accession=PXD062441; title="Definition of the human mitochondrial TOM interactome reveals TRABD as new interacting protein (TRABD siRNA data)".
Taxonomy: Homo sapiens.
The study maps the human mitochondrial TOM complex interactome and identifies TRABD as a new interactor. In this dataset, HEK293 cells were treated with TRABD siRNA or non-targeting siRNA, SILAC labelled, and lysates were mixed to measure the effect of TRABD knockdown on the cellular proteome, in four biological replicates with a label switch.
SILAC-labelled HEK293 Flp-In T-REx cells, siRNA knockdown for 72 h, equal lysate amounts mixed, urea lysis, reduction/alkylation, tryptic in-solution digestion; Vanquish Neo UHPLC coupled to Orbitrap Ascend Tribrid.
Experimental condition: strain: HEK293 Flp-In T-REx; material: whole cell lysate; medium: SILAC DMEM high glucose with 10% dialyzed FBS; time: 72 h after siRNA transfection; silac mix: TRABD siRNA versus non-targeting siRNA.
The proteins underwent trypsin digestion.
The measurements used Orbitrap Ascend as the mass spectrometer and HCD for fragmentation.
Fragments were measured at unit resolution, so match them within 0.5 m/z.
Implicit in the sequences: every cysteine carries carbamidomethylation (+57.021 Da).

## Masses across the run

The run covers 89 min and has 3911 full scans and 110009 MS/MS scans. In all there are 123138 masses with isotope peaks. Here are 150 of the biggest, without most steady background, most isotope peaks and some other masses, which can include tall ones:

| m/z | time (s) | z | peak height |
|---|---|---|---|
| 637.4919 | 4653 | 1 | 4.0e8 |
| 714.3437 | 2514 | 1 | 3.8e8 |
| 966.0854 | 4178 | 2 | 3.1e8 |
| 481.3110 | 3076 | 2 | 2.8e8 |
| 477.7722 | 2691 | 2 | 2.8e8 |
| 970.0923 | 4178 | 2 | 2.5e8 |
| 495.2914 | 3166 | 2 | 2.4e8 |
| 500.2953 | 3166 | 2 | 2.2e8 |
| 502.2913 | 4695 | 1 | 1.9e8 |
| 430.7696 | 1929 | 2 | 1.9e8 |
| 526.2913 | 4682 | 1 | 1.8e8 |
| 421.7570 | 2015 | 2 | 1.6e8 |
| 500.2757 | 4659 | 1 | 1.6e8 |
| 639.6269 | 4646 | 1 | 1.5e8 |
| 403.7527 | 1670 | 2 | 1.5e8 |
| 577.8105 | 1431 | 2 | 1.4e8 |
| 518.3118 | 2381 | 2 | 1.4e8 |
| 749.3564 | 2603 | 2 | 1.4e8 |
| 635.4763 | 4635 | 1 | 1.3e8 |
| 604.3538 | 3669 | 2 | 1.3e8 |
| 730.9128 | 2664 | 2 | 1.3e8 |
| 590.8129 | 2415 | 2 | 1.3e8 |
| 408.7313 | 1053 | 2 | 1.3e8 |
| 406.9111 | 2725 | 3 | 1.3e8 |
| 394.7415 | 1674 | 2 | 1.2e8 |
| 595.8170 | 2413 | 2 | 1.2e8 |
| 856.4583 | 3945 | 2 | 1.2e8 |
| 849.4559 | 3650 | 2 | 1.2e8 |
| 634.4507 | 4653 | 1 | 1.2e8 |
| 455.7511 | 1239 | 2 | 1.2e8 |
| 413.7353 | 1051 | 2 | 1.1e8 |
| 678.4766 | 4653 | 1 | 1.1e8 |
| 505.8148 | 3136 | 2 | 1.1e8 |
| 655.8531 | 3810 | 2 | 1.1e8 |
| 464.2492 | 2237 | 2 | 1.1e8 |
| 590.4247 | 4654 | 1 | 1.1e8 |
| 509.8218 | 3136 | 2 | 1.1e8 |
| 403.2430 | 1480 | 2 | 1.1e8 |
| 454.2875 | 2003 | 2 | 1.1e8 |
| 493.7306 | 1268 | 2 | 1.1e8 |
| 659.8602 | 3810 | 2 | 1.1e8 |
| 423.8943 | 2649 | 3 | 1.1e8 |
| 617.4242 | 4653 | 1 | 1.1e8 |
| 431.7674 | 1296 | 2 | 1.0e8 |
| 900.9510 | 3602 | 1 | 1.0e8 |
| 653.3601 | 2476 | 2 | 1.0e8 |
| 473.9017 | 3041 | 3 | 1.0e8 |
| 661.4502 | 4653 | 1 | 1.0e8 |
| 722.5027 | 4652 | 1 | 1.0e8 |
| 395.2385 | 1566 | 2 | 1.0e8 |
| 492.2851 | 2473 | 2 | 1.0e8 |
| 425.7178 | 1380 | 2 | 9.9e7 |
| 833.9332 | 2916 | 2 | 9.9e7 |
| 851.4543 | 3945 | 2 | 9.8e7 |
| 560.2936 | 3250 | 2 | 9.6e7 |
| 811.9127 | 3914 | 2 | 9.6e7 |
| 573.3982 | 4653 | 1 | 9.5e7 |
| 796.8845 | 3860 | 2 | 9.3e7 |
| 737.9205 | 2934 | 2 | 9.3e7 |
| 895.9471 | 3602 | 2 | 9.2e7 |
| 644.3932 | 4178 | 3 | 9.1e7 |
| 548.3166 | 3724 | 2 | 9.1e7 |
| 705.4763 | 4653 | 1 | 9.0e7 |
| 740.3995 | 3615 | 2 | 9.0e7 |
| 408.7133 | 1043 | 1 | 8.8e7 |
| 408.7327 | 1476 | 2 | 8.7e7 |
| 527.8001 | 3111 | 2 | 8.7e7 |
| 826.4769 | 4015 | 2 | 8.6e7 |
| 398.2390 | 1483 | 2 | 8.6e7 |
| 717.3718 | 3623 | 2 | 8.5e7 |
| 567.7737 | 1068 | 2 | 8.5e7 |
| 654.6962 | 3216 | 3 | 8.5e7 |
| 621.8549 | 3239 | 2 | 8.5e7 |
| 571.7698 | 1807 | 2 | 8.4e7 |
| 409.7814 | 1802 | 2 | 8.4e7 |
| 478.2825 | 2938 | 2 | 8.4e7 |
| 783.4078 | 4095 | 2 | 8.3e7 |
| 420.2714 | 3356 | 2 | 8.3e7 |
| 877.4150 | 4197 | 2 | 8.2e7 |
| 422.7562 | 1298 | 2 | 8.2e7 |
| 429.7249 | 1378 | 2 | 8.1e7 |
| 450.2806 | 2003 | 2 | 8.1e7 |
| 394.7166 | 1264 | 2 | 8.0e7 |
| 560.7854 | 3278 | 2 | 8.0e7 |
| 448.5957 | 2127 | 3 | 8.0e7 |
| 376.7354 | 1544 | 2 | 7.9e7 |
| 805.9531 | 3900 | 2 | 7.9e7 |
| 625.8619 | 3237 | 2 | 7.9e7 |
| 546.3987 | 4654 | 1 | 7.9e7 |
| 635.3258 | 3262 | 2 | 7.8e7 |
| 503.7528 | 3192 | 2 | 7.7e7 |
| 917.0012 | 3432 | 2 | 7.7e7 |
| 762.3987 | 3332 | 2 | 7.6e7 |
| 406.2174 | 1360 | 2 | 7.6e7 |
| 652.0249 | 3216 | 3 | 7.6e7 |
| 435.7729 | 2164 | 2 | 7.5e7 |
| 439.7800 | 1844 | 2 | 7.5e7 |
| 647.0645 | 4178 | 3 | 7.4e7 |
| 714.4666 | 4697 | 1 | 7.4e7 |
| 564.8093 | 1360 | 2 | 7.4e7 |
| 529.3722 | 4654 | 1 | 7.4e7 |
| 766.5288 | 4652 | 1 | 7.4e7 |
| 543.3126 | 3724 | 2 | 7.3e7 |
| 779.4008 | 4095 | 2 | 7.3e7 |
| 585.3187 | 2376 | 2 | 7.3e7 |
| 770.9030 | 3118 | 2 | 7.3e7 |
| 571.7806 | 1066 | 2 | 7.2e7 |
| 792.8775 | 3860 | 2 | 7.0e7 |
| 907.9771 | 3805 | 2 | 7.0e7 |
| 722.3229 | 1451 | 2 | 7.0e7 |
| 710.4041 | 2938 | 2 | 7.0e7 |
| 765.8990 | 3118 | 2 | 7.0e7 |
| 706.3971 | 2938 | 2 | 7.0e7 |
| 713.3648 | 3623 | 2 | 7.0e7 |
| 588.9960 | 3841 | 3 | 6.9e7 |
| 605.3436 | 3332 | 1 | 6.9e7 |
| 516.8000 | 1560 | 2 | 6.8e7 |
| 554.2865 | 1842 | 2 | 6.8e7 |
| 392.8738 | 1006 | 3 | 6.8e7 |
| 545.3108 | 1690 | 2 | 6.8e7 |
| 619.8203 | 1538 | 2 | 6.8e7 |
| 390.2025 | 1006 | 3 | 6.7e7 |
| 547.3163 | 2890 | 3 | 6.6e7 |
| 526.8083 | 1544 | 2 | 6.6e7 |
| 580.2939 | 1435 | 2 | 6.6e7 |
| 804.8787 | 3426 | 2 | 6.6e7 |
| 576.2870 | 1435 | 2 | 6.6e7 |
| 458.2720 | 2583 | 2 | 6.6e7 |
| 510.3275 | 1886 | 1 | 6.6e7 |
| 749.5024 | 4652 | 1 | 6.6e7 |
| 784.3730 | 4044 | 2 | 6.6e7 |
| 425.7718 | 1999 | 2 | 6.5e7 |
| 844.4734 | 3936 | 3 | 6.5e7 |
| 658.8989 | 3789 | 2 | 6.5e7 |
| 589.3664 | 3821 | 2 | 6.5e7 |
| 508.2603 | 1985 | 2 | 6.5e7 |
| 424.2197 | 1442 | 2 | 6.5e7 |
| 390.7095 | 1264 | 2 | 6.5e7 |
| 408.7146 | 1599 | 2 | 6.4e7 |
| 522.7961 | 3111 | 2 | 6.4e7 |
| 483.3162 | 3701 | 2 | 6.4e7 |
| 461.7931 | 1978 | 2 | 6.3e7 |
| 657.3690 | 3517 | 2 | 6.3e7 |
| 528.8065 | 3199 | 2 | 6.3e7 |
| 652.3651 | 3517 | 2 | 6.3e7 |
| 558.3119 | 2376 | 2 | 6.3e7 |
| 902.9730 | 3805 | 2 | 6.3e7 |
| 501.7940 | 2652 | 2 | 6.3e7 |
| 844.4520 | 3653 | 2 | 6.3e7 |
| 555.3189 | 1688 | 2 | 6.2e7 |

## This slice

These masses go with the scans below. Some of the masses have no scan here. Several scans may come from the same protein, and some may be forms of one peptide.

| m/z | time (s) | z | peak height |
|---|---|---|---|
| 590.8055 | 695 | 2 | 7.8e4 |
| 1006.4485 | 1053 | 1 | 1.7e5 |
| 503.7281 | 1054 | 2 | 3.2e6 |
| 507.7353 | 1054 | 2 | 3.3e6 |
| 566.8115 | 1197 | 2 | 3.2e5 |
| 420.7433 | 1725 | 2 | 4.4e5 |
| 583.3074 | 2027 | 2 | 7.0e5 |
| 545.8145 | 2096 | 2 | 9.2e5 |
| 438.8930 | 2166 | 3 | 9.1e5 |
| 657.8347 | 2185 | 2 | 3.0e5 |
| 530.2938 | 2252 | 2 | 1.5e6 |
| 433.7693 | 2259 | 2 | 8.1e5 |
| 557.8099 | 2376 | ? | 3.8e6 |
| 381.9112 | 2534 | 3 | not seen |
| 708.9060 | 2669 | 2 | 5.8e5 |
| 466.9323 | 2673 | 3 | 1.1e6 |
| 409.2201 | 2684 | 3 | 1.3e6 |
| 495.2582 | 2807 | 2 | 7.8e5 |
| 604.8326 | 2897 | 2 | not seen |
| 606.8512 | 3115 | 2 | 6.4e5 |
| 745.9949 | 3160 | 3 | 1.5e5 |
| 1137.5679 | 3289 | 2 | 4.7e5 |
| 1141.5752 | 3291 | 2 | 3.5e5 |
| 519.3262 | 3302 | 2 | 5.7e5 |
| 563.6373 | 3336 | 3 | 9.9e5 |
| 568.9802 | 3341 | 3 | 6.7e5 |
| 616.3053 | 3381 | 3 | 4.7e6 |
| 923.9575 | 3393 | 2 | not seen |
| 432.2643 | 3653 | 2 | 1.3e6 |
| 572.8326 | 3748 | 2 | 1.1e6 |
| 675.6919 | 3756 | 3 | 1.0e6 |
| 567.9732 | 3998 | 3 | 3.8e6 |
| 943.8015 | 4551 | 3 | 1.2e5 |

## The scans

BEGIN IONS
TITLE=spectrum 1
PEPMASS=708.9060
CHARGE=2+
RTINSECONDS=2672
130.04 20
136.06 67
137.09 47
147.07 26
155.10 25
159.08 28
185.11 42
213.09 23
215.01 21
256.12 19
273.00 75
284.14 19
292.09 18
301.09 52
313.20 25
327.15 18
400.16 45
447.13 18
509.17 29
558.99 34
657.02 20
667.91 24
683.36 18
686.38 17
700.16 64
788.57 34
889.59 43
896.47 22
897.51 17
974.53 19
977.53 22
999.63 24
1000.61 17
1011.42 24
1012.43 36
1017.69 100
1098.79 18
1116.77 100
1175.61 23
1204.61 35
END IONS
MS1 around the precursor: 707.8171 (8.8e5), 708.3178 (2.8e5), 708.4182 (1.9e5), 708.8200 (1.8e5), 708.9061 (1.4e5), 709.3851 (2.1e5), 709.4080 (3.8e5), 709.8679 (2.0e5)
Match: NWVQTLR[Label:13C(6)15N(4)]PVSAK[Label:13C(6)15N(2)]
Chance of being right: 0.99
Source protein: Tripeptidyl-peptidase 2 (TPP2, P29144)
Assigned peaks: y1 at 155.10 | y3 at 313.20 | y7 at 788.57 | y8 at 889.59 | y9 at 1017.69 | y10 at 1116.77 | y10²⁺ at 558.99 | b2 at 301.09 | b3 at 400.16 | y9-H2O at 999.63 | b2-NH3 at 284.14 | a2 at 273.00 | a8 at 977.53 | y9²⁺ or y5 at 509.17 | precursor-H2O²⁺ at 700.16 | imm(W) at 159.08

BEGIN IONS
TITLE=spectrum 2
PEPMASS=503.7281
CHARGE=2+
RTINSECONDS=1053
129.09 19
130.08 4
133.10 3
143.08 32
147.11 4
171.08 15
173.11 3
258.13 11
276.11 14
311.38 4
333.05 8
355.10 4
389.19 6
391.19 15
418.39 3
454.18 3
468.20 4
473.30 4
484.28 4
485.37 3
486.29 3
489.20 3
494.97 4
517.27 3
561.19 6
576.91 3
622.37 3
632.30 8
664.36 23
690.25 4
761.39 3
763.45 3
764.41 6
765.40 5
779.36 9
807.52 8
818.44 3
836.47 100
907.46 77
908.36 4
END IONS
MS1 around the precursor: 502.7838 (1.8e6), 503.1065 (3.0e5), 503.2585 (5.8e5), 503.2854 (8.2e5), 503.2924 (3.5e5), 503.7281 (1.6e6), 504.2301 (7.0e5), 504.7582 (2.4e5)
Match: VAGDCLDEK
Chance of being right: 0.99
Source protein: Leucine-rich repeat-containing protein 59 (LRRC59, Q96AG4)
Assigned peaks: y1 at 147.11 | y2 at 276.11 | y3 at 391.19 | y5 at 664.36 | y6 at 779.36 | y7 at 836.47 | y8 at 907.46 | y8²⁺ at 454.18 | b2 at 171.08 | y1-H2O at 129.09 | y2-H2O at 258.13 | y4-H2O at 486.29 | y6-H2O at 761.39 | y7-H2O at 818.44 | a2 at 143.08 | y8 M+1 at 908.36

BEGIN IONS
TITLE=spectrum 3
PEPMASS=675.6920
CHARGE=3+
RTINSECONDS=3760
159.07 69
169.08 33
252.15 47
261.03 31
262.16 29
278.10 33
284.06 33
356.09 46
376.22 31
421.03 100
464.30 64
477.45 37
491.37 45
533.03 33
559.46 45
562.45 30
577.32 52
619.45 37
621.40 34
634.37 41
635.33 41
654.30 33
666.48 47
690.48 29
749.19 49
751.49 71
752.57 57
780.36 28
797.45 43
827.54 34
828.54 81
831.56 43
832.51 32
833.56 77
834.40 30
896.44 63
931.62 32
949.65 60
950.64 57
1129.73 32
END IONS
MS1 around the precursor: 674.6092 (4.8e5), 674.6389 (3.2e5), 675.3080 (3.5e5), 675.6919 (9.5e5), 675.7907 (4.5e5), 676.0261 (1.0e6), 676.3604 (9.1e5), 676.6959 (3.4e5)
Match: YNQPFFVTSLPDDK[Label:13C(6)15N(2)]IPK[Label:13C(6)15N(2)]
Chance of being right: 0.75
Source protein: Tripeptidyl-peptidase 2 (TPP2, P29144), if the peptide is right
Assigned peaks: y2 at 252.15 | y7 at 828.54 | y10 at 1129.73 | y16²⁺ at 931.62 | b2 at 278.10 | b6 at 797.45 | b7 at 896.44 | b6-NH3 at 780.36

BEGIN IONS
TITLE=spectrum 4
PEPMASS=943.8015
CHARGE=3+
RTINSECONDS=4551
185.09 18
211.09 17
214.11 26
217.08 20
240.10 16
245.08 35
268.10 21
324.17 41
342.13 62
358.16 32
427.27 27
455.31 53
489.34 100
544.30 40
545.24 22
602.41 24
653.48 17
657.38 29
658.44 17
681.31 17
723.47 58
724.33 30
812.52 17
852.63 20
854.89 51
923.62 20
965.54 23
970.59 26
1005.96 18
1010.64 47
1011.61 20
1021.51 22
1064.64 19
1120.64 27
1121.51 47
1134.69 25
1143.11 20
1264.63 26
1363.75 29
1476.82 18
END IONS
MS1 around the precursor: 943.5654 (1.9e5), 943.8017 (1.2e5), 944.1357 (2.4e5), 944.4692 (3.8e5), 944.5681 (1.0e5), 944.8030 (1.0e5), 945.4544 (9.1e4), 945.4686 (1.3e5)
Match: ENSTLNCASFTAGIVEAVLTHSGFPAK[Label:13C(6)15N(2)]
Chance of being right: 0.90
Source protein: Trafficking protein particle complex subunit 5 (TRAPPC5, Q8IUR0)
Assigned peaks: y8 at 852.63 | y9 at 965.54 | y10 at 1064.64 | y12 at 1264.63 | y13 at 1363.75 | y13³⁺ at 455.31 | y14 at 1476.82 | y19²⁺ at 970.59 | y20²⁺ at 1005.96 | b9²⁺ at 489.34 | y22²⁺ or b22-H2O²⁺ at 1143.11

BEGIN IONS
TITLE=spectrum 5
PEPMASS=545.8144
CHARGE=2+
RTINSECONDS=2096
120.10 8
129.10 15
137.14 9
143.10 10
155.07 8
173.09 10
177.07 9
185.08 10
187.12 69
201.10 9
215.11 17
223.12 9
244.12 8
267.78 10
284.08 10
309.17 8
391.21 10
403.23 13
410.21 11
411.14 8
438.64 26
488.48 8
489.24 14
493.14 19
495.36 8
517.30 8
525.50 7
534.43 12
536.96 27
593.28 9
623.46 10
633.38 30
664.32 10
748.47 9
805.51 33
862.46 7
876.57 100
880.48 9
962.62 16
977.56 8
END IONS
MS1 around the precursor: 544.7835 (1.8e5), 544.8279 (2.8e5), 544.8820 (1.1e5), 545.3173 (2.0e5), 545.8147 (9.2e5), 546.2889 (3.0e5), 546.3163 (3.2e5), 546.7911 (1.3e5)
Match: TLAGDVHIVR[Label:13C(6)15N(4)]
Chance of being right: 0.99
Source protein: Vacuolar protein sorting-associated protein 29 (VPS29, Q9UBQ0)
Assigned peaks: y1 at 185.08 | y2 at 284.08 | y4 at 534.43 | y5 at 633.38 | y6 at 748.47 | y7 at 805.51 | y7²⁺ at 403.23 | y8 at 876.57 | y9²⁺ at 495.36 | b2 at 215.11 | y4-NH3 at 517.30 | a2 at 187.12 | precursor-H2O²⁺ at 536.96

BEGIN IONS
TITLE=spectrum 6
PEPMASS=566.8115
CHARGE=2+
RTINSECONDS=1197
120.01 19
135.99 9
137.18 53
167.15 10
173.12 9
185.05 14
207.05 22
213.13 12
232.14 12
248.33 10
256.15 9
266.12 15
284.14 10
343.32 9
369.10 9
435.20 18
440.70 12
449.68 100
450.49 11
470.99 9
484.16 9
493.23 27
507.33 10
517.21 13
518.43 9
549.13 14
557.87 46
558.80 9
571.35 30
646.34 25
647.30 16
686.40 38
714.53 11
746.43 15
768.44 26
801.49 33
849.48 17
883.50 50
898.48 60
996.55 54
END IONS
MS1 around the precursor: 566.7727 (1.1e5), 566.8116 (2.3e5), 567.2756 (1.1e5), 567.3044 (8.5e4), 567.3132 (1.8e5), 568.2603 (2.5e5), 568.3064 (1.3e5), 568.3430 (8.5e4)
Match: K[Label:13C(6)15N(2)]LDLNQEEK[Label:13C(6)15N(2)]
Chance of being right: 0.99
Source protein: DNA repair protein XRCC1 (XRCC1, P18887)
Assigned peaks: y2 at 284.14 | y6 at 768.44 | y7 at 883.50 | y8 at 996.55 | b7 at 849.48 | y1-H2O at 137.18 | y2-H2O at 266.12 | b2-H2O at 232.14 | precursor-H2O²⁺ at 557.87

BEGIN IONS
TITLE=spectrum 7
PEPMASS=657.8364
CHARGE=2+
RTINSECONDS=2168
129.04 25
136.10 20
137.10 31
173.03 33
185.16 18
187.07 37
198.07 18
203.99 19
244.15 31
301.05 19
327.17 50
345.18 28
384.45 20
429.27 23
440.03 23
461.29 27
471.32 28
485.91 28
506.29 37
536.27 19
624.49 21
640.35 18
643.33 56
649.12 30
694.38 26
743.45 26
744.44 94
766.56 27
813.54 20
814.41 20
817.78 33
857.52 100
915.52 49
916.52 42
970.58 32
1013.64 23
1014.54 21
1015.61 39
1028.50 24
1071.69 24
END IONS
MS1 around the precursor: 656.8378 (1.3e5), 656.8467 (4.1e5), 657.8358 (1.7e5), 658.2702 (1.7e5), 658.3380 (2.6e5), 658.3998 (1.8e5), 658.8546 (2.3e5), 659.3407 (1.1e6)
Match: DGATILTHAYSR[Label:13C(6)15N(4)]
Chance of being right: 0.99
Source protein: Translation initiation factor eIF2B subunit alpha (EIF2B1, Q14232)
Assigned peaks: y1 at 185.16 | y4 at 506.29 | y5 at 643.33 | y6 at 744.44 | y7 at 857.52 | y7²⁺ at 429.27 | y8 at 970.58 | y8²⁺ at 485.91 | y9 at 1071.69 | y9²⁺ at 536.27 | b2 at 173.03 | b3 at 244.15 | b4 at 345.18 | b4-H2O at 327.17 | precursor-H2O²⁺ at 649.12 | imm(Y) at 136.10

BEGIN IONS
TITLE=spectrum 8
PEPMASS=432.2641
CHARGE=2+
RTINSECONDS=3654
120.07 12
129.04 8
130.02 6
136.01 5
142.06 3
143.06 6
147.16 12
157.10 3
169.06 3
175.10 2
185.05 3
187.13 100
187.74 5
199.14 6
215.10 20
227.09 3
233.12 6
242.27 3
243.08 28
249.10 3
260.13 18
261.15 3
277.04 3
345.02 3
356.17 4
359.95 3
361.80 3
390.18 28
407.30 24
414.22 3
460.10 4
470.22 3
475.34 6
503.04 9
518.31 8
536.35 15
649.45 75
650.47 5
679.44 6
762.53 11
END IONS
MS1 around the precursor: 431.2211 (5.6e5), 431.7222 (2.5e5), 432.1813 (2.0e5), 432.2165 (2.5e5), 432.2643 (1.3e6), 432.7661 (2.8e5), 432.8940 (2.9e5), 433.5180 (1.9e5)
Match: TLLEFLK
Chance of being right: 0.99
Source protein: Translation initiation factor eIF2B subunit alpha (EIF2B1, Q14232)
Assigned peaks: y1 at 147.16 | y2 at 260.13 | y3 at 407.30 | y4 at 536.35 | y5 at 649.45 | y6 at 762.53 | b2 at 215.10 | y1-H2O at 129.04 | y2-H2O at 242.27 | y3-NH3 at 390.18 | y4-H2O at 518.31 | a2 at 187.13 | imm(F) at 120.07 | y5 M+1 at 650.47

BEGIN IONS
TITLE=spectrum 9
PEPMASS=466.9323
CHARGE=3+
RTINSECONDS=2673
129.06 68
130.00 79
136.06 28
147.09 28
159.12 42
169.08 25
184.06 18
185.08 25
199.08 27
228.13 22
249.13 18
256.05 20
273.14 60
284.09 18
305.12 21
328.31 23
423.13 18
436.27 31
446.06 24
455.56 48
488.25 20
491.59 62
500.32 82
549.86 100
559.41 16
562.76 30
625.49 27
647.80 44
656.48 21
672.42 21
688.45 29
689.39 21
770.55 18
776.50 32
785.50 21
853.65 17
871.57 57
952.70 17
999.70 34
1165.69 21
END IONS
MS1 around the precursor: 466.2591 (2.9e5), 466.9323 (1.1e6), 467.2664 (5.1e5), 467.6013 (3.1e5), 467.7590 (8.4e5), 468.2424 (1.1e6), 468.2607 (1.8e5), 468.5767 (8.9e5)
Compared with scan 1, the neutral mass is about 18.02 Da lighter. Shifted by that mass, divided by the ion's charge: that scan's y7 to 770.55, y8 to 871.57, y9 to 999.70, y10²⁺ to 549.86.
Match: NWVQTLRPVSAK
Chance of being right: 0.99
Source protein: Tripeptidyl-peptidase 2 (TPP2, P29144)
Assigned peaks: y1 at 147.09 | y3 at 305.12 | y7 at 770.55 | y8 at 871.57 | y8²⁺ at 436.27 | y9 at 999.70 | y9²⁺ at 500.32 | y10²⁺ at 549.86 | y1-H2O at 129.06 | b2-NH3 at 284.09 | a2 at 273.14 | imm(W) at 159.12

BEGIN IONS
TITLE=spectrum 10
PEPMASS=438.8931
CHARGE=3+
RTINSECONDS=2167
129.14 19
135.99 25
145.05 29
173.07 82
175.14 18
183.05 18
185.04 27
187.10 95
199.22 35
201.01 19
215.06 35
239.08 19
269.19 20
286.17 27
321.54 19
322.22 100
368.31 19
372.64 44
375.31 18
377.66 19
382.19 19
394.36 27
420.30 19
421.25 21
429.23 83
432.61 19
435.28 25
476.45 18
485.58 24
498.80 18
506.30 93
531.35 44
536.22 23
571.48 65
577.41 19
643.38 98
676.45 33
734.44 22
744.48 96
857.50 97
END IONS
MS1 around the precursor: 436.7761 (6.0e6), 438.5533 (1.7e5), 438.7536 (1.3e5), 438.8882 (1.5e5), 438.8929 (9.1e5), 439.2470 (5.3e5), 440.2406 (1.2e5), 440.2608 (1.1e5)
The same neutral mass as scan 7, in a different charge state and at about the same time. Shared peaks include that scan's b2, y1, y4, y5, y6, y7, y7²⁺ and y9²⁺.
Match: DGATILTHAYSR[Label:13C(6)15N(4)]
Chance of being right: 0.99
Source protein: Translation initiation factor eIF2B subunit alpha (EIF2B1, Q14232)
Assigned peaks: y1 at 185.04 | y3 at 435.28 | y4 at 506.30 | y5 at 643.38 | y5²⁺ at 322.22 | y6 at 744.48 | y6²⁺ at 372.64 | y7 at 857.50 | y7²⁺ at 429.23 | y9²⁺ at 536.22 | b2 at 173.07 | b6²⁺ at 286.17 | y7-H2O²⁺ at 420.30 | a2 at 145.05 | imm(Y) at 135.99

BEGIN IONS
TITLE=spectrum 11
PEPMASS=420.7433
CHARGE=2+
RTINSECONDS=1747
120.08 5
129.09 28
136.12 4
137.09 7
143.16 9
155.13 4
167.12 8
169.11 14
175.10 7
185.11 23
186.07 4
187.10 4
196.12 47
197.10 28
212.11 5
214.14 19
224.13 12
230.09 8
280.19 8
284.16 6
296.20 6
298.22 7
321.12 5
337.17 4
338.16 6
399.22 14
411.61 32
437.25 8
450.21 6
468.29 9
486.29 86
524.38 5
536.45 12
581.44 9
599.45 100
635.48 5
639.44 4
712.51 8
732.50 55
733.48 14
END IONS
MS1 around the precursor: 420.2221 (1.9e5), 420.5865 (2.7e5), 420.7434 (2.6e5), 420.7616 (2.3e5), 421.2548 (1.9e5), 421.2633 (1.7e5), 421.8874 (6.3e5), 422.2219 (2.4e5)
Match: QLSLDVR[Label:13C(6)15N(4)]
Chance of being right: 0.50
Competing matches: QLLSDVR[Label:13C(6)15N(4)] (prob. 0.45)
Two adjacent residues could be the other way round.
Source protein: Suppressor of SWI4 1 homolog (PPAN, Q9NQ55), if the peptide is right
Assigned peaks, assuming the first: y1 at 185.11 | y2 at 284.16 | y3 at 399.22 | y5 at 599.45 | y6 at 712.51 | y1-H2O at 167.12 | y5-H2O at 581.44 | b2-H2O at 224.13 | b6-NH3 at 639.44 | a2 at 214.14 | precursor-H2O²⁺ at 411.61

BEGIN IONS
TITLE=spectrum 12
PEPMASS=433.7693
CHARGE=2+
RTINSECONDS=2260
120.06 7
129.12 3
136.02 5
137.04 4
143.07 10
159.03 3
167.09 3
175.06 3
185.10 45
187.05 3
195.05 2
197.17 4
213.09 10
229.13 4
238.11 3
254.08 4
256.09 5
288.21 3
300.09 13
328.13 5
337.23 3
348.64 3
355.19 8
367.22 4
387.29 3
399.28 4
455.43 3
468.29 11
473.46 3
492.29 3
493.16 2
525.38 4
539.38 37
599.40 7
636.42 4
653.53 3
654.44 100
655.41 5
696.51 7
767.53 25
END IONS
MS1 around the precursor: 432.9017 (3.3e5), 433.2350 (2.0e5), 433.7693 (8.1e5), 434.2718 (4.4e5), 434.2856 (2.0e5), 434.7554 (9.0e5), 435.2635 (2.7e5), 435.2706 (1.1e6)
Match: VLDALVAR[Label:13C(6)15N(4)]
Chance of being right: 0.99
Source protein: Trafficking protein particle complex subunit 5 (TRAPPC5, Q8IUR0)
Assigned peaks: y2 at 256.09 | y3 at 355.19 | y4 at 468.29 | y5 at 539.38 | y6 at 654.44 | y7 at 767.53 | b2 at 213.09 | b3 at 328.13 | b4 at 399.28 | y1-H2O at 167.09 | y2-H2O at 238.11 | y3-H2O at 337.23 | y6-H2O at 636.42 | b2-H2O at 195.05 | a3 at 300.09 | y1 or a2 at 185.10 | y6 M+1 at 655.41

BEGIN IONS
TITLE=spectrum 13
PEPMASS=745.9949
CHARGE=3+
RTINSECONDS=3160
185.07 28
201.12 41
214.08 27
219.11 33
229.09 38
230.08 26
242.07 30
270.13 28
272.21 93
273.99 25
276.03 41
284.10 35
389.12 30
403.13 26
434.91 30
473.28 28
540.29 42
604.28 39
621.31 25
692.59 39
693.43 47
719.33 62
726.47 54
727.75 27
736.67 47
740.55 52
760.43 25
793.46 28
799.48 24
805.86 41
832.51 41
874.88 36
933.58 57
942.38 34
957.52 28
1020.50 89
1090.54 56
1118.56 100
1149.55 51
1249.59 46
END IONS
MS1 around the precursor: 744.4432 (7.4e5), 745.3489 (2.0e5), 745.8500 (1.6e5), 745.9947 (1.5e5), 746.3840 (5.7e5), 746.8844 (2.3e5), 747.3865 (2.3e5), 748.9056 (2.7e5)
Match: CDLVNYSYGEATHWPNSGR[Label:13C(6)15N(4)]
Chance of being right: 0.99
Source protein: Tripeptidyl-peptidase 2 (TPP2, P29144)
Assigned peaks: y1 at 185.07 | y2 at 242.07 | y5 at 540.29 | y6 at 726.47 | y13²⁺ at 736.67 | y15²⁺ at 874.88 | b2 at 276.03 | b3 at 389.12 | y12²⁺ or y18³⁺ at 692.59 | y13-H2O²⁺ or y13-NH3²⁺ at 727.75

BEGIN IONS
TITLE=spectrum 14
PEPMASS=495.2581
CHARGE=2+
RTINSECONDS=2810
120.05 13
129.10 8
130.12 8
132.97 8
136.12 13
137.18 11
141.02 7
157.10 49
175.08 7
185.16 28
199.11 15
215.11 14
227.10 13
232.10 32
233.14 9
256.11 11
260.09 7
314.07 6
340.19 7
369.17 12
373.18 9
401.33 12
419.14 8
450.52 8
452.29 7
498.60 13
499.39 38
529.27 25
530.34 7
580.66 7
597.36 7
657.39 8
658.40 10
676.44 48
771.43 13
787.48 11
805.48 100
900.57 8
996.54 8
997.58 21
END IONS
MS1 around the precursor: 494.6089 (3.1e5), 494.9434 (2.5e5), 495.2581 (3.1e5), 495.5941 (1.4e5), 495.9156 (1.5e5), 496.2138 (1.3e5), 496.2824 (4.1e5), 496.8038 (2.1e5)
Match: AIEFCIAR[Label:13C(6)15N(4)]
Chance of being right: 0.99
Source protein: Tripeptidyl-peptidase 2 (TPP2, P29144)
Assigned peaks: y2 at 256.11 | y3 at 369.17 | y4 at 529.27 | y5 at 676.44 | y6 at 805.48 | b3 at 314.07 | y5-H2O at 658.40 | y7-H2O at 900.57 | a2 at 157.10 | y1 or b2 at 185.16 | b7-H2O or y6-H2O at 787.48 | imm(F) at 120.05 | y4 M+1 at 530.34

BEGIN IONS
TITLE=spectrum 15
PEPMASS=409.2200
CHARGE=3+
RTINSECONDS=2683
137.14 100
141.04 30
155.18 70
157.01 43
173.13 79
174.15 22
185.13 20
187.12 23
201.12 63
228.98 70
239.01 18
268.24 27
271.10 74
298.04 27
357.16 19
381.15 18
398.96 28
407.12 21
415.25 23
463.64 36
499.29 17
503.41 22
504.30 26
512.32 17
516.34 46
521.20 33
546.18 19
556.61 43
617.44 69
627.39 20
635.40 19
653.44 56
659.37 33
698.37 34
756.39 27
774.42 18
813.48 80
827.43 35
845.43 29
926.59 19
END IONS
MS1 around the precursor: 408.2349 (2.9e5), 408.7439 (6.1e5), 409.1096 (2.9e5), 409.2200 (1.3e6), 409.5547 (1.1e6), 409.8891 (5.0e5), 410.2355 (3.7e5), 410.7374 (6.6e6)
Match: IADLCHTFIK[Label:13C(6)15N(2)]
Chance of being right: 0.99
Source protein: Translation initiation factor eIF2B subunit alpha (EIF2B1, Q14232)
Assigned peaks: y1 at 155.18 | y2 at 268.24 | y3 at 415.25 | y4 at 516.34 | y5 at 653.44 | y6 at 813.48 | y6²⁺ at 407.12 | y7 at 926.59 | y7²⁺ at 463.64 | y8²⁺ at 521.20 | y9²⁺ at 556.61 | b2 at 185.13 | y1-H2O at 137.14 | y4-NH3 at 499.29 | y5-H2O at 635.40 | y8-H2O²⁺ at 512.32

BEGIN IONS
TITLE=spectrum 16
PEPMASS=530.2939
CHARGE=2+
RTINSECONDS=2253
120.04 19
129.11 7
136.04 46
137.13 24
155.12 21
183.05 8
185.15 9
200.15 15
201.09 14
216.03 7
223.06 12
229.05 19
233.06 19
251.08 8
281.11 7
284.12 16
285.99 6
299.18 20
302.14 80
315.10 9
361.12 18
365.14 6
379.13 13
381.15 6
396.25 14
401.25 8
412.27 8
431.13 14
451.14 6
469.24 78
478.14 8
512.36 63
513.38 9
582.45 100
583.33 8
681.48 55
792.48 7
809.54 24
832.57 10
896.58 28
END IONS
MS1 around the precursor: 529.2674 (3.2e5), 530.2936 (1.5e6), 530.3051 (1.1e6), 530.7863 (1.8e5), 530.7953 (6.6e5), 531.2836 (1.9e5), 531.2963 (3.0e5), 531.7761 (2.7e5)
Match: YSQVLGLGGR[Label:13C(6)15N(4)]
Chance of being right: 0.99
Source protein: DNA repair protein XRCC1 (XRCC1, P18887)
Assigned peaks: y1 at 185.15 | y3 at 299.18 | y4 at 412.27 | y5 at 469.24 | y6 at 582.45 | y7 at 681.48 | y8 at 809.54 | y9 at 896.58 | b2 at 251.08 | b3 at 379.13 | b4 at 478.14 | y3-H2O at 281.11 | y8-NH3 at 792.48 | b2-H2O at 233.06 | b3-H2O at 361.12 | a2 at 223.06 | y6 M+1 at 583.33

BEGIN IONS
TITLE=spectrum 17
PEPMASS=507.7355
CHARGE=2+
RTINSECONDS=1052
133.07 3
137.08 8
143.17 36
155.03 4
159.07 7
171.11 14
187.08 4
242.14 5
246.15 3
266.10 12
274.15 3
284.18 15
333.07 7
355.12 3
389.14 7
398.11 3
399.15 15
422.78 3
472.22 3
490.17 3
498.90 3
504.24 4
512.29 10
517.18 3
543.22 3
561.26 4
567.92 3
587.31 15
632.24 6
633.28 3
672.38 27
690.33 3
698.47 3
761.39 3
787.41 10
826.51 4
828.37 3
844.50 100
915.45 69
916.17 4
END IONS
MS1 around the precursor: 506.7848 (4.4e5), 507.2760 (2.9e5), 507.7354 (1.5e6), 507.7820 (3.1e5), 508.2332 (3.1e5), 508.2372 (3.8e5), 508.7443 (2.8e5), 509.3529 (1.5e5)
Relative to scan 2, the neutral mass is about 8.01 Da heavier. Shared peaks include scan 2's b2. Moved by the same mass: scan 2's y1 to 155.03, y2 to 284.18, y3 to 399.15, y5 to 672.38, y6 to 787.41.
Match: VAGDCLDEK[Label:13C(6)15N(2)]
Chance of being right: 0.99
Source protein: Leucine-rich repeat-containing protein 59 (LRRC59, Q96AG4)
Assigned peaks: y1 at 155.03 | y2 at 284.18 | y3 at 399.15 | y4 at 512.29 | y5 at 672.38 | y6 at 787.41 | y7 at 844.50 | y7²⁺ at 422.78 | y8 at 915.45 | b2 at 171.11 | y1-H2O at 137.08 | y2-H2O at 266.10 | y7-H2O at 826.51 | a2 at 143.17 | precursor-H2O²⁺ at 498.90

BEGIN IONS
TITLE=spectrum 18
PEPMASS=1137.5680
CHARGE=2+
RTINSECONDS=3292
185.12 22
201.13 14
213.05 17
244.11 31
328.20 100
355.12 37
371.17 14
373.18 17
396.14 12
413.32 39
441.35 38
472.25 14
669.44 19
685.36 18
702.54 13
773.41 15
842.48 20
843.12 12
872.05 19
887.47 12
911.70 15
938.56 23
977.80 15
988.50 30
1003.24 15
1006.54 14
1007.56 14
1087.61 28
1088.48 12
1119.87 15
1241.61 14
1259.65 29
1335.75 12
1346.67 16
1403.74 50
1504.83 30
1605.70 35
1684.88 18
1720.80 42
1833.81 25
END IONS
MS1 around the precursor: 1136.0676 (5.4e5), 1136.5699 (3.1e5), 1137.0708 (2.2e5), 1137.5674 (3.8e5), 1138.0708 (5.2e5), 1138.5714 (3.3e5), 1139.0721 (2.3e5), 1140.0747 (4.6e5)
Match: IVDIIDTTGSGDVNTATEVEPK
Chance of being right: 0.99
Source protein: Tripeptidyl-peptidase 2 (TPP2, P29144)
Assigned peaks: y2 at 244.11 | y3 at 373.18 | y4 at 472.25 | y7 at 773.41 | y9 at 988.50 | y10 at 1087.61 | y12 at 1259.65 | y13 at 1346.67 | y14 at 1403.74 | y15 at 1504.83 | y16 at 1605.70 | y17 at 1720.80 | y18 at 1833.81 | b2 at 213.05 | b3 at 328.20 | b4 at 441.35 | b6 at 669.44 | y3-H2O at 355.12 | y6-NH3 at 685.36 | y12-H2O at 1241.61 | a2 at 185.12 | a4 at 413.32 | y14²⁺ or y6 at 702.54 | y10 M+1 at 1088.48

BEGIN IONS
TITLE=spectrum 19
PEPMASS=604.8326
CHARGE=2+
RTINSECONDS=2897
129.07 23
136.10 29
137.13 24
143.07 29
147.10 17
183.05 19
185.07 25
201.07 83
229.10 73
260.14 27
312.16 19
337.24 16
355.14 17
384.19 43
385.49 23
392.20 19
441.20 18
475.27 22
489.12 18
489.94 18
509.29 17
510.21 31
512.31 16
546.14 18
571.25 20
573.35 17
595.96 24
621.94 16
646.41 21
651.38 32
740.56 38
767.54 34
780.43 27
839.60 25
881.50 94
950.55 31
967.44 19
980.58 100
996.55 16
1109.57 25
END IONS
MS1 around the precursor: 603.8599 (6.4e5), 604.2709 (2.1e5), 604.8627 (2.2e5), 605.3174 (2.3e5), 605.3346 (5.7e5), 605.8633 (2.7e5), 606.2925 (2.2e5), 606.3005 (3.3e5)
Match: AAVQVLDDIEK[Label:13C(6)15N(2)]
Chance of being right: 0.85
Source protein: Methylmalonyl-CoA mutase, mitochondrial (MMUT, P22033)
Assigned peaks: y4 at 512.31 | y6 at 740.56 | y7 at 839.60 | y8 at 967.44 | b2 at 143.07 | y8-NH3 at 950.55 | precursor-H2O²⁺ at 595.96

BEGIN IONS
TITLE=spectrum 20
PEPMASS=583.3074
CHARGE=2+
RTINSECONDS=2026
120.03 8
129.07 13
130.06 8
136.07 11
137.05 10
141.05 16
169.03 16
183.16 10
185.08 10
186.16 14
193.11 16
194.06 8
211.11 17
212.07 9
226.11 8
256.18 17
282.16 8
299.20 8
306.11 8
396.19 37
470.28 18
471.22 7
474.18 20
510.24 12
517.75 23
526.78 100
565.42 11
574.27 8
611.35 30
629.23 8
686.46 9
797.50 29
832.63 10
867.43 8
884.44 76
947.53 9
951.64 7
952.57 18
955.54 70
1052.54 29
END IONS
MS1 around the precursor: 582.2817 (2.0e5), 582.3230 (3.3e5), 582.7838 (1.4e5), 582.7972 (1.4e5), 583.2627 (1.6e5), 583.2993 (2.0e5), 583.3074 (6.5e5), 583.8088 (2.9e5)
Match: IPASWTNPSGK[Label:13C(6)15N(2)]
Chance of being right: 0.99
Source protein: Tripeptidyl-peptidase 2 (TPP2, P29144)
Assigned peaks: y3 at 299.20 | y4 at 396.19 | y5 at 510.24 | y6 at 611.35 | y6²⁺ at 306.11 | y7 at 797.50 | y8 at 884.44 | y9 at 955.54 | y10 at 1052.54 | y10²⁺ at 526.78 | b2 at 211.11 | b3 at 282.16 | b8 at 867.43 | y10-H2O²⁺ at 517.75 | b2-H2O at 193.11 | a2 at 183.16 | precursor-H2O²⁺ at 574.27

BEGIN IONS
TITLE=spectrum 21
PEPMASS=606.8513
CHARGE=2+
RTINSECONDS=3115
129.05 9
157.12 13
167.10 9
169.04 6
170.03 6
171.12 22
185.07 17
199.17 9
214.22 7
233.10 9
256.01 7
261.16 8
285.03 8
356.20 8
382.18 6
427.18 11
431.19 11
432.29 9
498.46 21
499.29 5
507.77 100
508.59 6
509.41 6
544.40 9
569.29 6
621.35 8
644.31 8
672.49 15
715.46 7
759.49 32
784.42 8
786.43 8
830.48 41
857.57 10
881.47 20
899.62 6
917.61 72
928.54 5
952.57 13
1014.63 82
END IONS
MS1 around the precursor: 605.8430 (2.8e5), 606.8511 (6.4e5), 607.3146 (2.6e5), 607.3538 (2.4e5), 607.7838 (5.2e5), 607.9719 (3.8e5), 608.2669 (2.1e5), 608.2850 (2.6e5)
Match: VVPSASQLFVR[Label:13C(6)15N(4)]
Chance of being right: 0.99
Source protein: SH3KBP1-binding protein 1 (SHKBP1, Q8TBC3)
Assigned peaks: y1 at 185.07 | y3 at 431.19 | y4 at 544.40 | y5 at 672.49 | y6 at 759.49 | y7 at 830.48 | y8 at 917.61 | y9 at 1014.63 | y9²⁺ at 507.77 | b2 at 199.17 | y1-H2O at 167.10 | y8-H2O at 899.62 | a2 at 171.12

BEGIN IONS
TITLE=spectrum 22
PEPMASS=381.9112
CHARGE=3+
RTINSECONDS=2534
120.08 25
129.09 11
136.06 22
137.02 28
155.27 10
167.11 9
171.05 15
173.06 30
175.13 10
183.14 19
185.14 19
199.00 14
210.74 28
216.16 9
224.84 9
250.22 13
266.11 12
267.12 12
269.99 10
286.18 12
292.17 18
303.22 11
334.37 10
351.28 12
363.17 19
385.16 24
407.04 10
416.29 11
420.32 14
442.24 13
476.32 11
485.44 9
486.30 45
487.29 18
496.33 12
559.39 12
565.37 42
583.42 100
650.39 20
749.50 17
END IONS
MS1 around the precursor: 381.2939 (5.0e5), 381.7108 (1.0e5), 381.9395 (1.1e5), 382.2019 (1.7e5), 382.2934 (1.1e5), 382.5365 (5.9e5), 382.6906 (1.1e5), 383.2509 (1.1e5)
Match: IK[Label:13C(6)15N(2)]TPIPTSLR[Label:13C(6)15N(4)]
Chance of being right: 0.99
Source protein: Large ribosomal subunit protein uL14m (MRPL14, Q6P1L8)
Assigned peaks: y1 at 185.14 | y3 at 385.16 | y4 at 486.30 | y5 at 583.42 | y5²⁺ at 292.17 | b2 at 250.22 | b3 at 351.28 | b4²⁺ at 224.84 | y1-H2O at 167.11 | a4 at 420.32 | y4 M+1 at 487.29

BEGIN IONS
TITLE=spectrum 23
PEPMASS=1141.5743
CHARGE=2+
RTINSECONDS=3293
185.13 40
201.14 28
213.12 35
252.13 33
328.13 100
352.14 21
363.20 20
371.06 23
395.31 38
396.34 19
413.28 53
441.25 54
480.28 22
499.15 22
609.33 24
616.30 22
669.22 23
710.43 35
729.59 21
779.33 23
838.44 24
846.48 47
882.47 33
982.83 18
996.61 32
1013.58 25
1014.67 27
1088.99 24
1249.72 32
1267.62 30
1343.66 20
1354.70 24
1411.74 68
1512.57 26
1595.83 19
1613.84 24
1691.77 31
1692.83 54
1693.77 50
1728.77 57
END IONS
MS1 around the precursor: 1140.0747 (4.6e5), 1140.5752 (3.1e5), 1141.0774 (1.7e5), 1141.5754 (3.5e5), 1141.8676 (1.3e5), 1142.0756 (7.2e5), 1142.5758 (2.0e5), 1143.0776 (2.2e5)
Relative to scan 18, this peptide measures about 8.01 Da heavier. The peaks in common include scan 18's b2, b3, b4 and b6. Moved by the same mass: that scan's y2 to 252.13, y4 to 480.28, y9 to 996.61, y12 to 1267.62, y13 to 1354.70.
Match: IVDIIDTTGSGDVNTATEVEPK[Label:13C(6)15N(2)]
Chance of being right: 0.99
Source protein: Tripeptidyl-peptidase 2 (TPP2, P29144)
Assigned peaks: y2 at 252.13 | y4 at 480.28 | y5 at 609.33 | y6 at 710.43 | y8 at 882.47 | y9 at 996.61 | y12 at 1267.62 | y13 at 1354.70 | y14 at 1411.74 | y15 at 1512.57 | y16 at 1613.84 | y17 at 1728.77 | b2 at 213.12 | b3 at 328.13 | b4 at 441.25 | b6 at 669.22 | y3-H2O at 363.20 | y16-H2O at 1595.83 | a2 at 185.13 | a4 at 413.28

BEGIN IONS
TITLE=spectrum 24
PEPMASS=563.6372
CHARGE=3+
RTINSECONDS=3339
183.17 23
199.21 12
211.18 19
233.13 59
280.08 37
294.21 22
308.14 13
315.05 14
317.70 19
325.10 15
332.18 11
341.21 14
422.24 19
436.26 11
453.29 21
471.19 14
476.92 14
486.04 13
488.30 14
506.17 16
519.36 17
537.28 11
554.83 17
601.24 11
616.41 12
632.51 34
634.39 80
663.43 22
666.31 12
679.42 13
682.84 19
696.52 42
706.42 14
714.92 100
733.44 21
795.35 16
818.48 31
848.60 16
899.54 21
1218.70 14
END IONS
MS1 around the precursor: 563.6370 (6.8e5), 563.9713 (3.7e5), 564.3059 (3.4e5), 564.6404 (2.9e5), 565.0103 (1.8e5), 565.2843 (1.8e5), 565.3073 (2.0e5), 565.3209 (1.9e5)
Match: LFPLNQQDVPDKFK
Chance of being right: 0.99
Source protein: Translation initiation factor eIF2B subunit alpha (EIF2B1, Q14232)
Assigned peaks: y2 at 294.21 | y3 at 422.24 | y4 at 537.28 | y5 at 634.39 | y5²⁺ at 317.70 | y6 at 733.44 | y7 at 848.60 | y10 at 1218.70 | y11²⁺ at 666.31 | y12²⁺ at 714.92 | y12³⁺ at 476.92 | y5-H2O at 616.41 | b4-H2O at 453.29 | a2 at 233.13 | b4 or y12-H2O³⁺ at 471.19 | y4-H2O or b9-H2O²⁺ at 519.36

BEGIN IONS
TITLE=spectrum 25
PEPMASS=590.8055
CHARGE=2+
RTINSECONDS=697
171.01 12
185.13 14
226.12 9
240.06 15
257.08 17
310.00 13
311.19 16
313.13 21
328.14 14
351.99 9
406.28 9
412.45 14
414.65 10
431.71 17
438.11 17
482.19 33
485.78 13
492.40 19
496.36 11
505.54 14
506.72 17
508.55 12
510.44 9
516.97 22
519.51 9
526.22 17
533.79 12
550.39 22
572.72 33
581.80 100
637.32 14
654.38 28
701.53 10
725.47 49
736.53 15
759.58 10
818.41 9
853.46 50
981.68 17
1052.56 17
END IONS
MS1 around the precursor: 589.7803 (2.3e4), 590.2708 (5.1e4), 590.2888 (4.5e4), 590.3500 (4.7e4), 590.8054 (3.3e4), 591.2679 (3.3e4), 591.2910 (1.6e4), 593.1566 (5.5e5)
Match: QAQQAQNVQR[Label:13C(6)15N(4)]
Chance of being right: 0.99
Source protein: Suppressor of SWI4 1 homolog (PPAN, Q9NQ55)
Assigned peaks: y1 at 185.13 | y2 at 313.13 | y4 at 526.22 | y5 at 654.38 | y6 at 725.47 | y7 at 853.46 | y9 at 1052.56 | b3 at 328.14 | b3-NH3 at 311.19 | b6-H2O or y5-NH3 at 637.32 | precursor-H2O²⁺ at 581.80

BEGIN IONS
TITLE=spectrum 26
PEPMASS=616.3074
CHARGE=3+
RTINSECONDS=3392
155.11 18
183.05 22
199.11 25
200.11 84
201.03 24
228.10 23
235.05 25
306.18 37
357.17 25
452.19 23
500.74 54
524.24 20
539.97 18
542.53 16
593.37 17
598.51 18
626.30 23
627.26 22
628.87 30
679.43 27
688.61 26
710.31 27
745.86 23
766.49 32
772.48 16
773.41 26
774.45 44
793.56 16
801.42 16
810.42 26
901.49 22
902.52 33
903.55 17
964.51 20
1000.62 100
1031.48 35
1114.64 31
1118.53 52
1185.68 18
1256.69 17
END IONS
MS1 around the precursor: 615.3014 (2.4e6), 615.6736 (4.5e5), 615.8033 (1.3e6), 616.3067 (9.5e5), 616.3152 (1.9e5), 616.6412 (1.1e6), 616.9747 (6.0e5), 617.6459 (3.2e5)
Match: NLEAYAANPHSFVFTR[Label:13C(6)15N(4)]
Chance of being right: 0.99
Source protein: Suppressor of SWI4 1 homolog (PPAN, Q9NQ55)
Assigned peaks: y5 at 679.43 | y6 at 766.49 | y7 at 903.55 | y7²⁺ at 452.19 | y8 at 1000.62 | y8²⁺ at 500.74 | y9 at 1114.64 | y10 at 1185.68 | y10²⁺ at 593.37 | y11 at 1256.69 | y11²⁺ at 628.87 | y12²⁺ at 710.31 | y13²⁺ at 745.86 | y14²⁺ at 810.42 | b2 at 228.10 | b3 at 357.17 | y14-H2O²⁺ at 801.42 | b14-H2O²⁺ at 772.48 | a2 at 200.11

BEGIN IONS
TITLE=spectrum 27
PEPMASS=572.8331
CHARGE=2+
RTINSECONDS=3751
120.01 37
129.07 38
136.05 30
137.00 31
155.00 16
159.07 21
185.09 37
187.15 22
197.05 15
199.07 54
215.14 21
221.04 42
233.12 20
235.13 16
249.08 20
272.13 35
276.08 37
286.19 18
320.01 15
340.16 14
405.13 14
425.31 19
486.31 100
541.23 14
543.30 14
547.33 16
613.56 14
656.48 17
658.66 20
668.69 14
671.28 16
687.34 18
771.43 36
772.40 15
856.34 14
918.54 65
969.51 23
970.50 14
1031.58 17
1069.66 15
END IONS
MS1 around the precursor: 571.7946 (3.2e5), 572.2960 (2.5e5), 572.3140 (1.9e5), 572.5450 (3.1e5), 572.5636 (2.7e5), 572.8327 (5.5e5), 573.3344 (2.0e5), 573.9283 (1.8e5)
Match: ILFDGIPLEK
Chance of being right: 0.99
Source protein: Methylmalonyl-CoA mutase, mitochondrial (MMUT, P22033)
Assigned peaks: y2 at 276.08 | y4 at 486.31 | y6 at 656.48 | y7 at 771.43 | y8 at 918.54 | y9 at 1031.58 | y1-H2O at 129.07 | a2 at 199.07 | imm(F) at 120.01 | y7 M+1 at 772.40

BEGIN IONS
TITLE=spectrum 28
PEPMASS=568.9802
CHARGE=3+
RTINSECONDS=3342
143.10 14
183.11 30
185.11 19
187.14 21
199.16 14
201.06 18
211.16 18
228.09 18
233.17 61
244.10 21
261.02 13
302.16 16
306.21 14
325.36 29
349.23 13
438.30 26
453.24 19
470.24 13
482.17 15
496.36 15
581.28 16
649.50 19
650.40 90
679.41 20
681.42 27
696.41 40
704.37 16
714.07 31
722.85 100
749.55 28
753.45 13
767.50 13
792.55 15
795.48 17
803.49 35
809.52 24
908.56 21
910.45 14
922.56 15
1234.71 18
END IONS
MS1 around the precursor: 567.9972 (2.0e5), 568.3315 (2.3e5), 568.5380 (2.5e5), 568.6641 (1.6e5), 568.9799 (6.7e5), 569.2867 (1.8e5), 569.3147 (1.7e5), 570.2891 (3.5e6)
Compared with scan 24, the neutral mass is about 16.03 Da heavier. Moved by the same mass, divided by the ion's charge: scan 24's y3 to 438.30, y5 to 650.40, y6 to 749.55, y10 to 1234.71, y12²⁺ to 722.85.
Match: LFPLNQQDVPDK[Label:13C(6)15N(2)]FK[Label:13C(6)15N(2)]
Chance of being right: 0.99
Source protein: Translation initiation factor eIF2B subunit alpha (EIF2B1, Q14232)
Assigned peaks: y2 at 302.16 | y3 at 438.30 | y5 at 650.40 | y6 at 749.55 | y10 at 1234.71 | y12²⁺ at 722.85 | b2 at 261.02 | y12-H2O²⁺ at 714.07 | b4-H2O at 453.24 | b6-NH3 at 696.41 | a2 at 233.17

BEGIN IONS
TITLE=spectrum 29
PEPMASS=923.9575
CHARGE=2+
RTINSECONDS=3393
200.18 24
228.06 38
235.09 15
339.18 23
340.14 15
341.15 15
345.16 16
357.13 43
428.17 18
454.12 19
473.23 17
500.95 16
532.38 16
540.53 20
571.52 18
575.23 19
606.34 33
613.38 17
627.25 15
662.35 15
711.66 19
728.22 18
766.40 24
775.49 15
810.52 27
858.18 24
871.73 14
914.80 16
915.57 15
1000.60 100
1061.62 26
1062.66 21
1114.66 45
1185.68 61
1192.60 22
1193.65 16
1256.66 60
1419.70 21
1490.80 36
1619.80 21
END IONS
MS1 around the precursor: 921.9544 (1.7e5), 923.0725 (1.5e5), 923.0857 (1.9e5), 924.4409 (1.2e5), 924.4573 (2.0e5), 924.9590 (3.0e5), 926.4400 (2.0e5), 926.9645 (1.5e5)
Same neutral mass as scan 26, in a different charge state and at about the same time. Recurring here: that scan's b3, y6, y8, y8²⁺, y9, y10, y11 and y14²⁺.
Match: NLEAYAANPHSFVFTR[Label:13C(6)15N(4)]
Chance of being right: 0.99
Source protein: Suppressor of SWI4 1 homolog (PPAN, Q9NQ55)
Assigned peaks: y4 at 532.38 | y6 at 766.40 | y8 at 1000.60 | y8²⁺ at 500.95 | y9 at 1114.66 | y10 at 1185.68 | y11 at 1256.66 | y12 at 1419.70 | y13 at 1490.80 | y14 at 1619.80 | y14²⁺ at 810.52 | b2 at 228.06 | b3 at 357.13 | b4 at 428.17 | b6 at 662.35 | y15-H2O²⁺ at 858.18 | b3-H2O at 339.18 | a2 at 200.18 | precursor-H2O²⁺ at 914.80

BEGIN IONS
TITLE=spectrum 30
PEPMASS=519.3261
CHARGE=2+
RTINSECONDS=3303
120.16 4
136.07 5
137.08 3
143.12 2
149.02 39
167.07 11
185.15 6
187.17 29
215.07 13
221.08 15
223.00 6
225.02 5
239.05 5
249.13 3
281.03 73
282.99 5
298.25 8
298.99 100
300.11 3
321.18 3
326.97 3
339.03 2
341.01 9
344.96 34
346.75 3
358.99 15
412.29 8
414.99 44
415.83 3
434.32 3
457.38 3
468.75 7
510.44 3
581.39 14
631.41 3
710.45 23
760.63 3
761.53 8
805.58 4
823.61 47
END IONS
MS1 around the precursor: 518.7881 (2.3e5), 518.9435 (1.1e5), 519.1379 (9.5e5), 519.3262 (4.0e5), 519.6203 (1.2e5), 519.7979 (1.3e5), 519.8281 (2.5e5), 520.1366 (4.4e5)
Compared with scan 8, the neutral mass is about 174.12 Da heavier. The peaks in common include that scan's b2. Moved by the same mass: scan 8's y1 to 321.18 (y2 here), y2 to 434.32 (y3 here), y3 to 581.39 (y4 here), y4 to 710.45 (y5 here), y5 to 823.61 (y6 here).
Match: TLLEFLK[Label:13C(6)15N(2)]R[Label:13C(6)15N(4)]
Chance of being right: 0.99
Source protein: Translation initiation factor eIF2B subunit alpha (EIF2B1, Q14232)
Assigned peaks: y1 at 185.15 | y2 at 321.18 | y3 at 434.32 | y4 at 581.39 | y5 at 710.45 | y6 at 823.61 | y6²⁺ at 412.29 | b2 at 215.07 | b4 at 457.38 | y1-H2O at 167.07 | y6-H2O at 805.58 | a2 at 187.17 | precursor-H2O²⁺ at 510.44 | imm(F) at 120.16

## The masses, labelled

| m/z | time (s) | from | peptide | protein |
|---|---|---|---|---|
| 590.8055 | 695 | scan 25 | QAQQAQNVQR[Label:13C(6)15N(4)] | PPAN |
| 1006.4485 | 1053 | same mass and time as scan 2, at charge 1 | VAGDCLDEK | LRRC59 |
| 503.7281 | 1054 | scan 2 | VAGDCLDEK | LRRC59 |
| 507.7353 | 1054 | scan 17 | VAGDCLDEK[Label:13C(6)15N(2)] | LRRC59 |
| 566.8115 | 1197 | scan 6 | K[Label:13C(6)15N(2)]LDLNQEEK[Label:13C(6)15N(2)] | XRCC1 |
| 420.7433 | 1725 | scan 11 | QLSLDVR[Label:13C(6)15N(4)] (uncertain) | PPAN, if the peptide is right |
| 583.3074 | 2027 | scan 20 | IPASWTNPSGK[Label:13C(6)15N(2)] | TPP2 |
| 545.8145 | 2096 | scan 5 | TLAGDVHIVR[Label:13C(6)15N(4)] | VPS29 |
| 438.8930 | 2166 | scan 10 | DGATILTHAYSR[Label:13C(6)15N(4)] | EIF2B1 |
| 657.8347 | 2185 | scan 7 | DGATILTHAYSR[Label:13C(6)15N(4)] | EIF2B1 |
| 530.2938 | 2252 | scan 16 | YSQVLGLGGR[Label:13C(6)15N(4)] | XRCC1 |
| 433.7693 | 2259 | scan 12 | VLDALVAR[Label:13C(6)15N(4)] | TRAPPC5 |
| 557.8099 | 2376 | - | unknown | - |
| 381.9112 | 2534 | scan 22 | IK[Label:13C(6)15N(2)]TPIPTSLR[Label:13C(6)15N(4)] | MRPL14 |
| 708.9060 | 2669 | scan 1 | NWVQTLR[Label:13C(6)15N(4)]PVSAK[Label:13C(6)15N(2)] | TPP2 |
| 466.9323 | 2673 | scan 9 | NWVQTLRPVSAK | TPP2 |
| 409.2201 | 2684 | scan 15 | IADLCHTFIK[Label:13C(6)15N(2)] | EIF2B1 |
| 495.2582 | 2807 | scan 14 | AIEFCIAR[Label:13C(6)15N(4)] | TPP2 |
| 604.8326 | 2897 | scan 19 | AAVQVLDDIEK[Label:13C(6)15N(2)] | MMUT |
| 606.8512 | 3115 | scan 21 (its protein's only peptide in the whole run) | VVPSASQLFVR[Label:13C(6)15N(4)] | SHKBP1 (rests on one peptide) |
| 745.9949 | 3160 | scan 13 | CDLVNYSYGEATHWPNSGR[Label:13C(6)15N(4)] | TPP2 |
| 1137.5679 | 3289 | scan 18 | IVDIIDTTGSGDVNTATEVEPK | TPP2 |
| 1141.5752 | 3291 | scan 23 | IVDIIDTTGSGDVNTATEVEPK[Label:13C(6)15N(2)] | TPP2 |
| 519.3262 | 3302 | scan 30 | TLLEFLK[Label:13C(6)15N(2)]R[Label:13C(6)15N(4)] | EIF2B1 |
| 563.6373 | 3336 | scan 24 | LFPLNQQDVPDKFK | EIF2B1 |
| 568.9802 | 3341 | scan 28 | LFPLNQQDVPDK[Label:13C(6)15N(2)]FK[Label:13C(6)15N(2)] | EIF2B1 |
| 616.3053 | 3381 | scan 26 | NLEAYAANPHSFVFTR[Label:13C(6)15N(4)] | PPAN |
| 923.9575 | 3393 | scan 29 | NLEAYAANPHSFVFTR[Label:13C(6)15N(4)] | PPAN |
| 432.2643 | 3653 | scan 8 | TLLEFLK | EIF2B1 |
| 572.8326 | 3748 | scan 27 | ILFDGIPLEK | MMUT |
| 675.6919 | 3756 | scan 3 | YNQPFFVTSLPDDK[Label:13C(6)15N(2)]IPK[Label:13C(6)15N(2)] (uncertain) | TPP2, if the peptide is right |
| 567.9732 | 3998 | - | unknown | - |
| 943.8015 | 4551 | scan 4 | ENSTLNCASFTAGIVEAVLTHSGFPAK[Label:13C(6)15N(2)] | TRAPPC5 |

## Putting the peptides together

- Scans 1, 9, 13, 14, 18, 20 and 23: 5 peptides of Tripeptidyl-peptidase 2 (TPP2, P29144). These scans cover residues 64-85, 99-109, 322-340, 729-736 and 792-803 of its 1249 residues. Scan 3 may belong here too.
- Scans 4 and 12: 2 peptides of Trafficking protein particle complex subunit 5 (TRAPPC5, Q8IUR0). These scans cover residues 65-72 and 133-159 of its 188 residues.
- Scans 6 and 16: 2 peptides of DNA repair protein XRCC1 (XRCC1, P18887). These scans cover residues 247-255 and 370-379 of its 633 residues.
- Scans 7, 8, 10, 15, 24, 28 and 30: 5 peptides of Translation initiation factor eIF2B subunit alpha (EIF2B1, Q14232). These scans cover residues 29-36, 111-132 and 238-251 of its 305 residues.
- Scans 19 and 27: 2 peptides of Methylmalonyl-CoA mutase, mitochondrial (MMUT, P22033). These scans cover residues 172-181 and 731-741 of its 750 residues.
- Scans 25, 26 and 29: 2 peptides of Suppressor of SWI4 1 homolog (PPAN, Q9NQ55). These scans cover residues 21-36 and 326-335 of its 473 residues. Scan 11 may belong here too.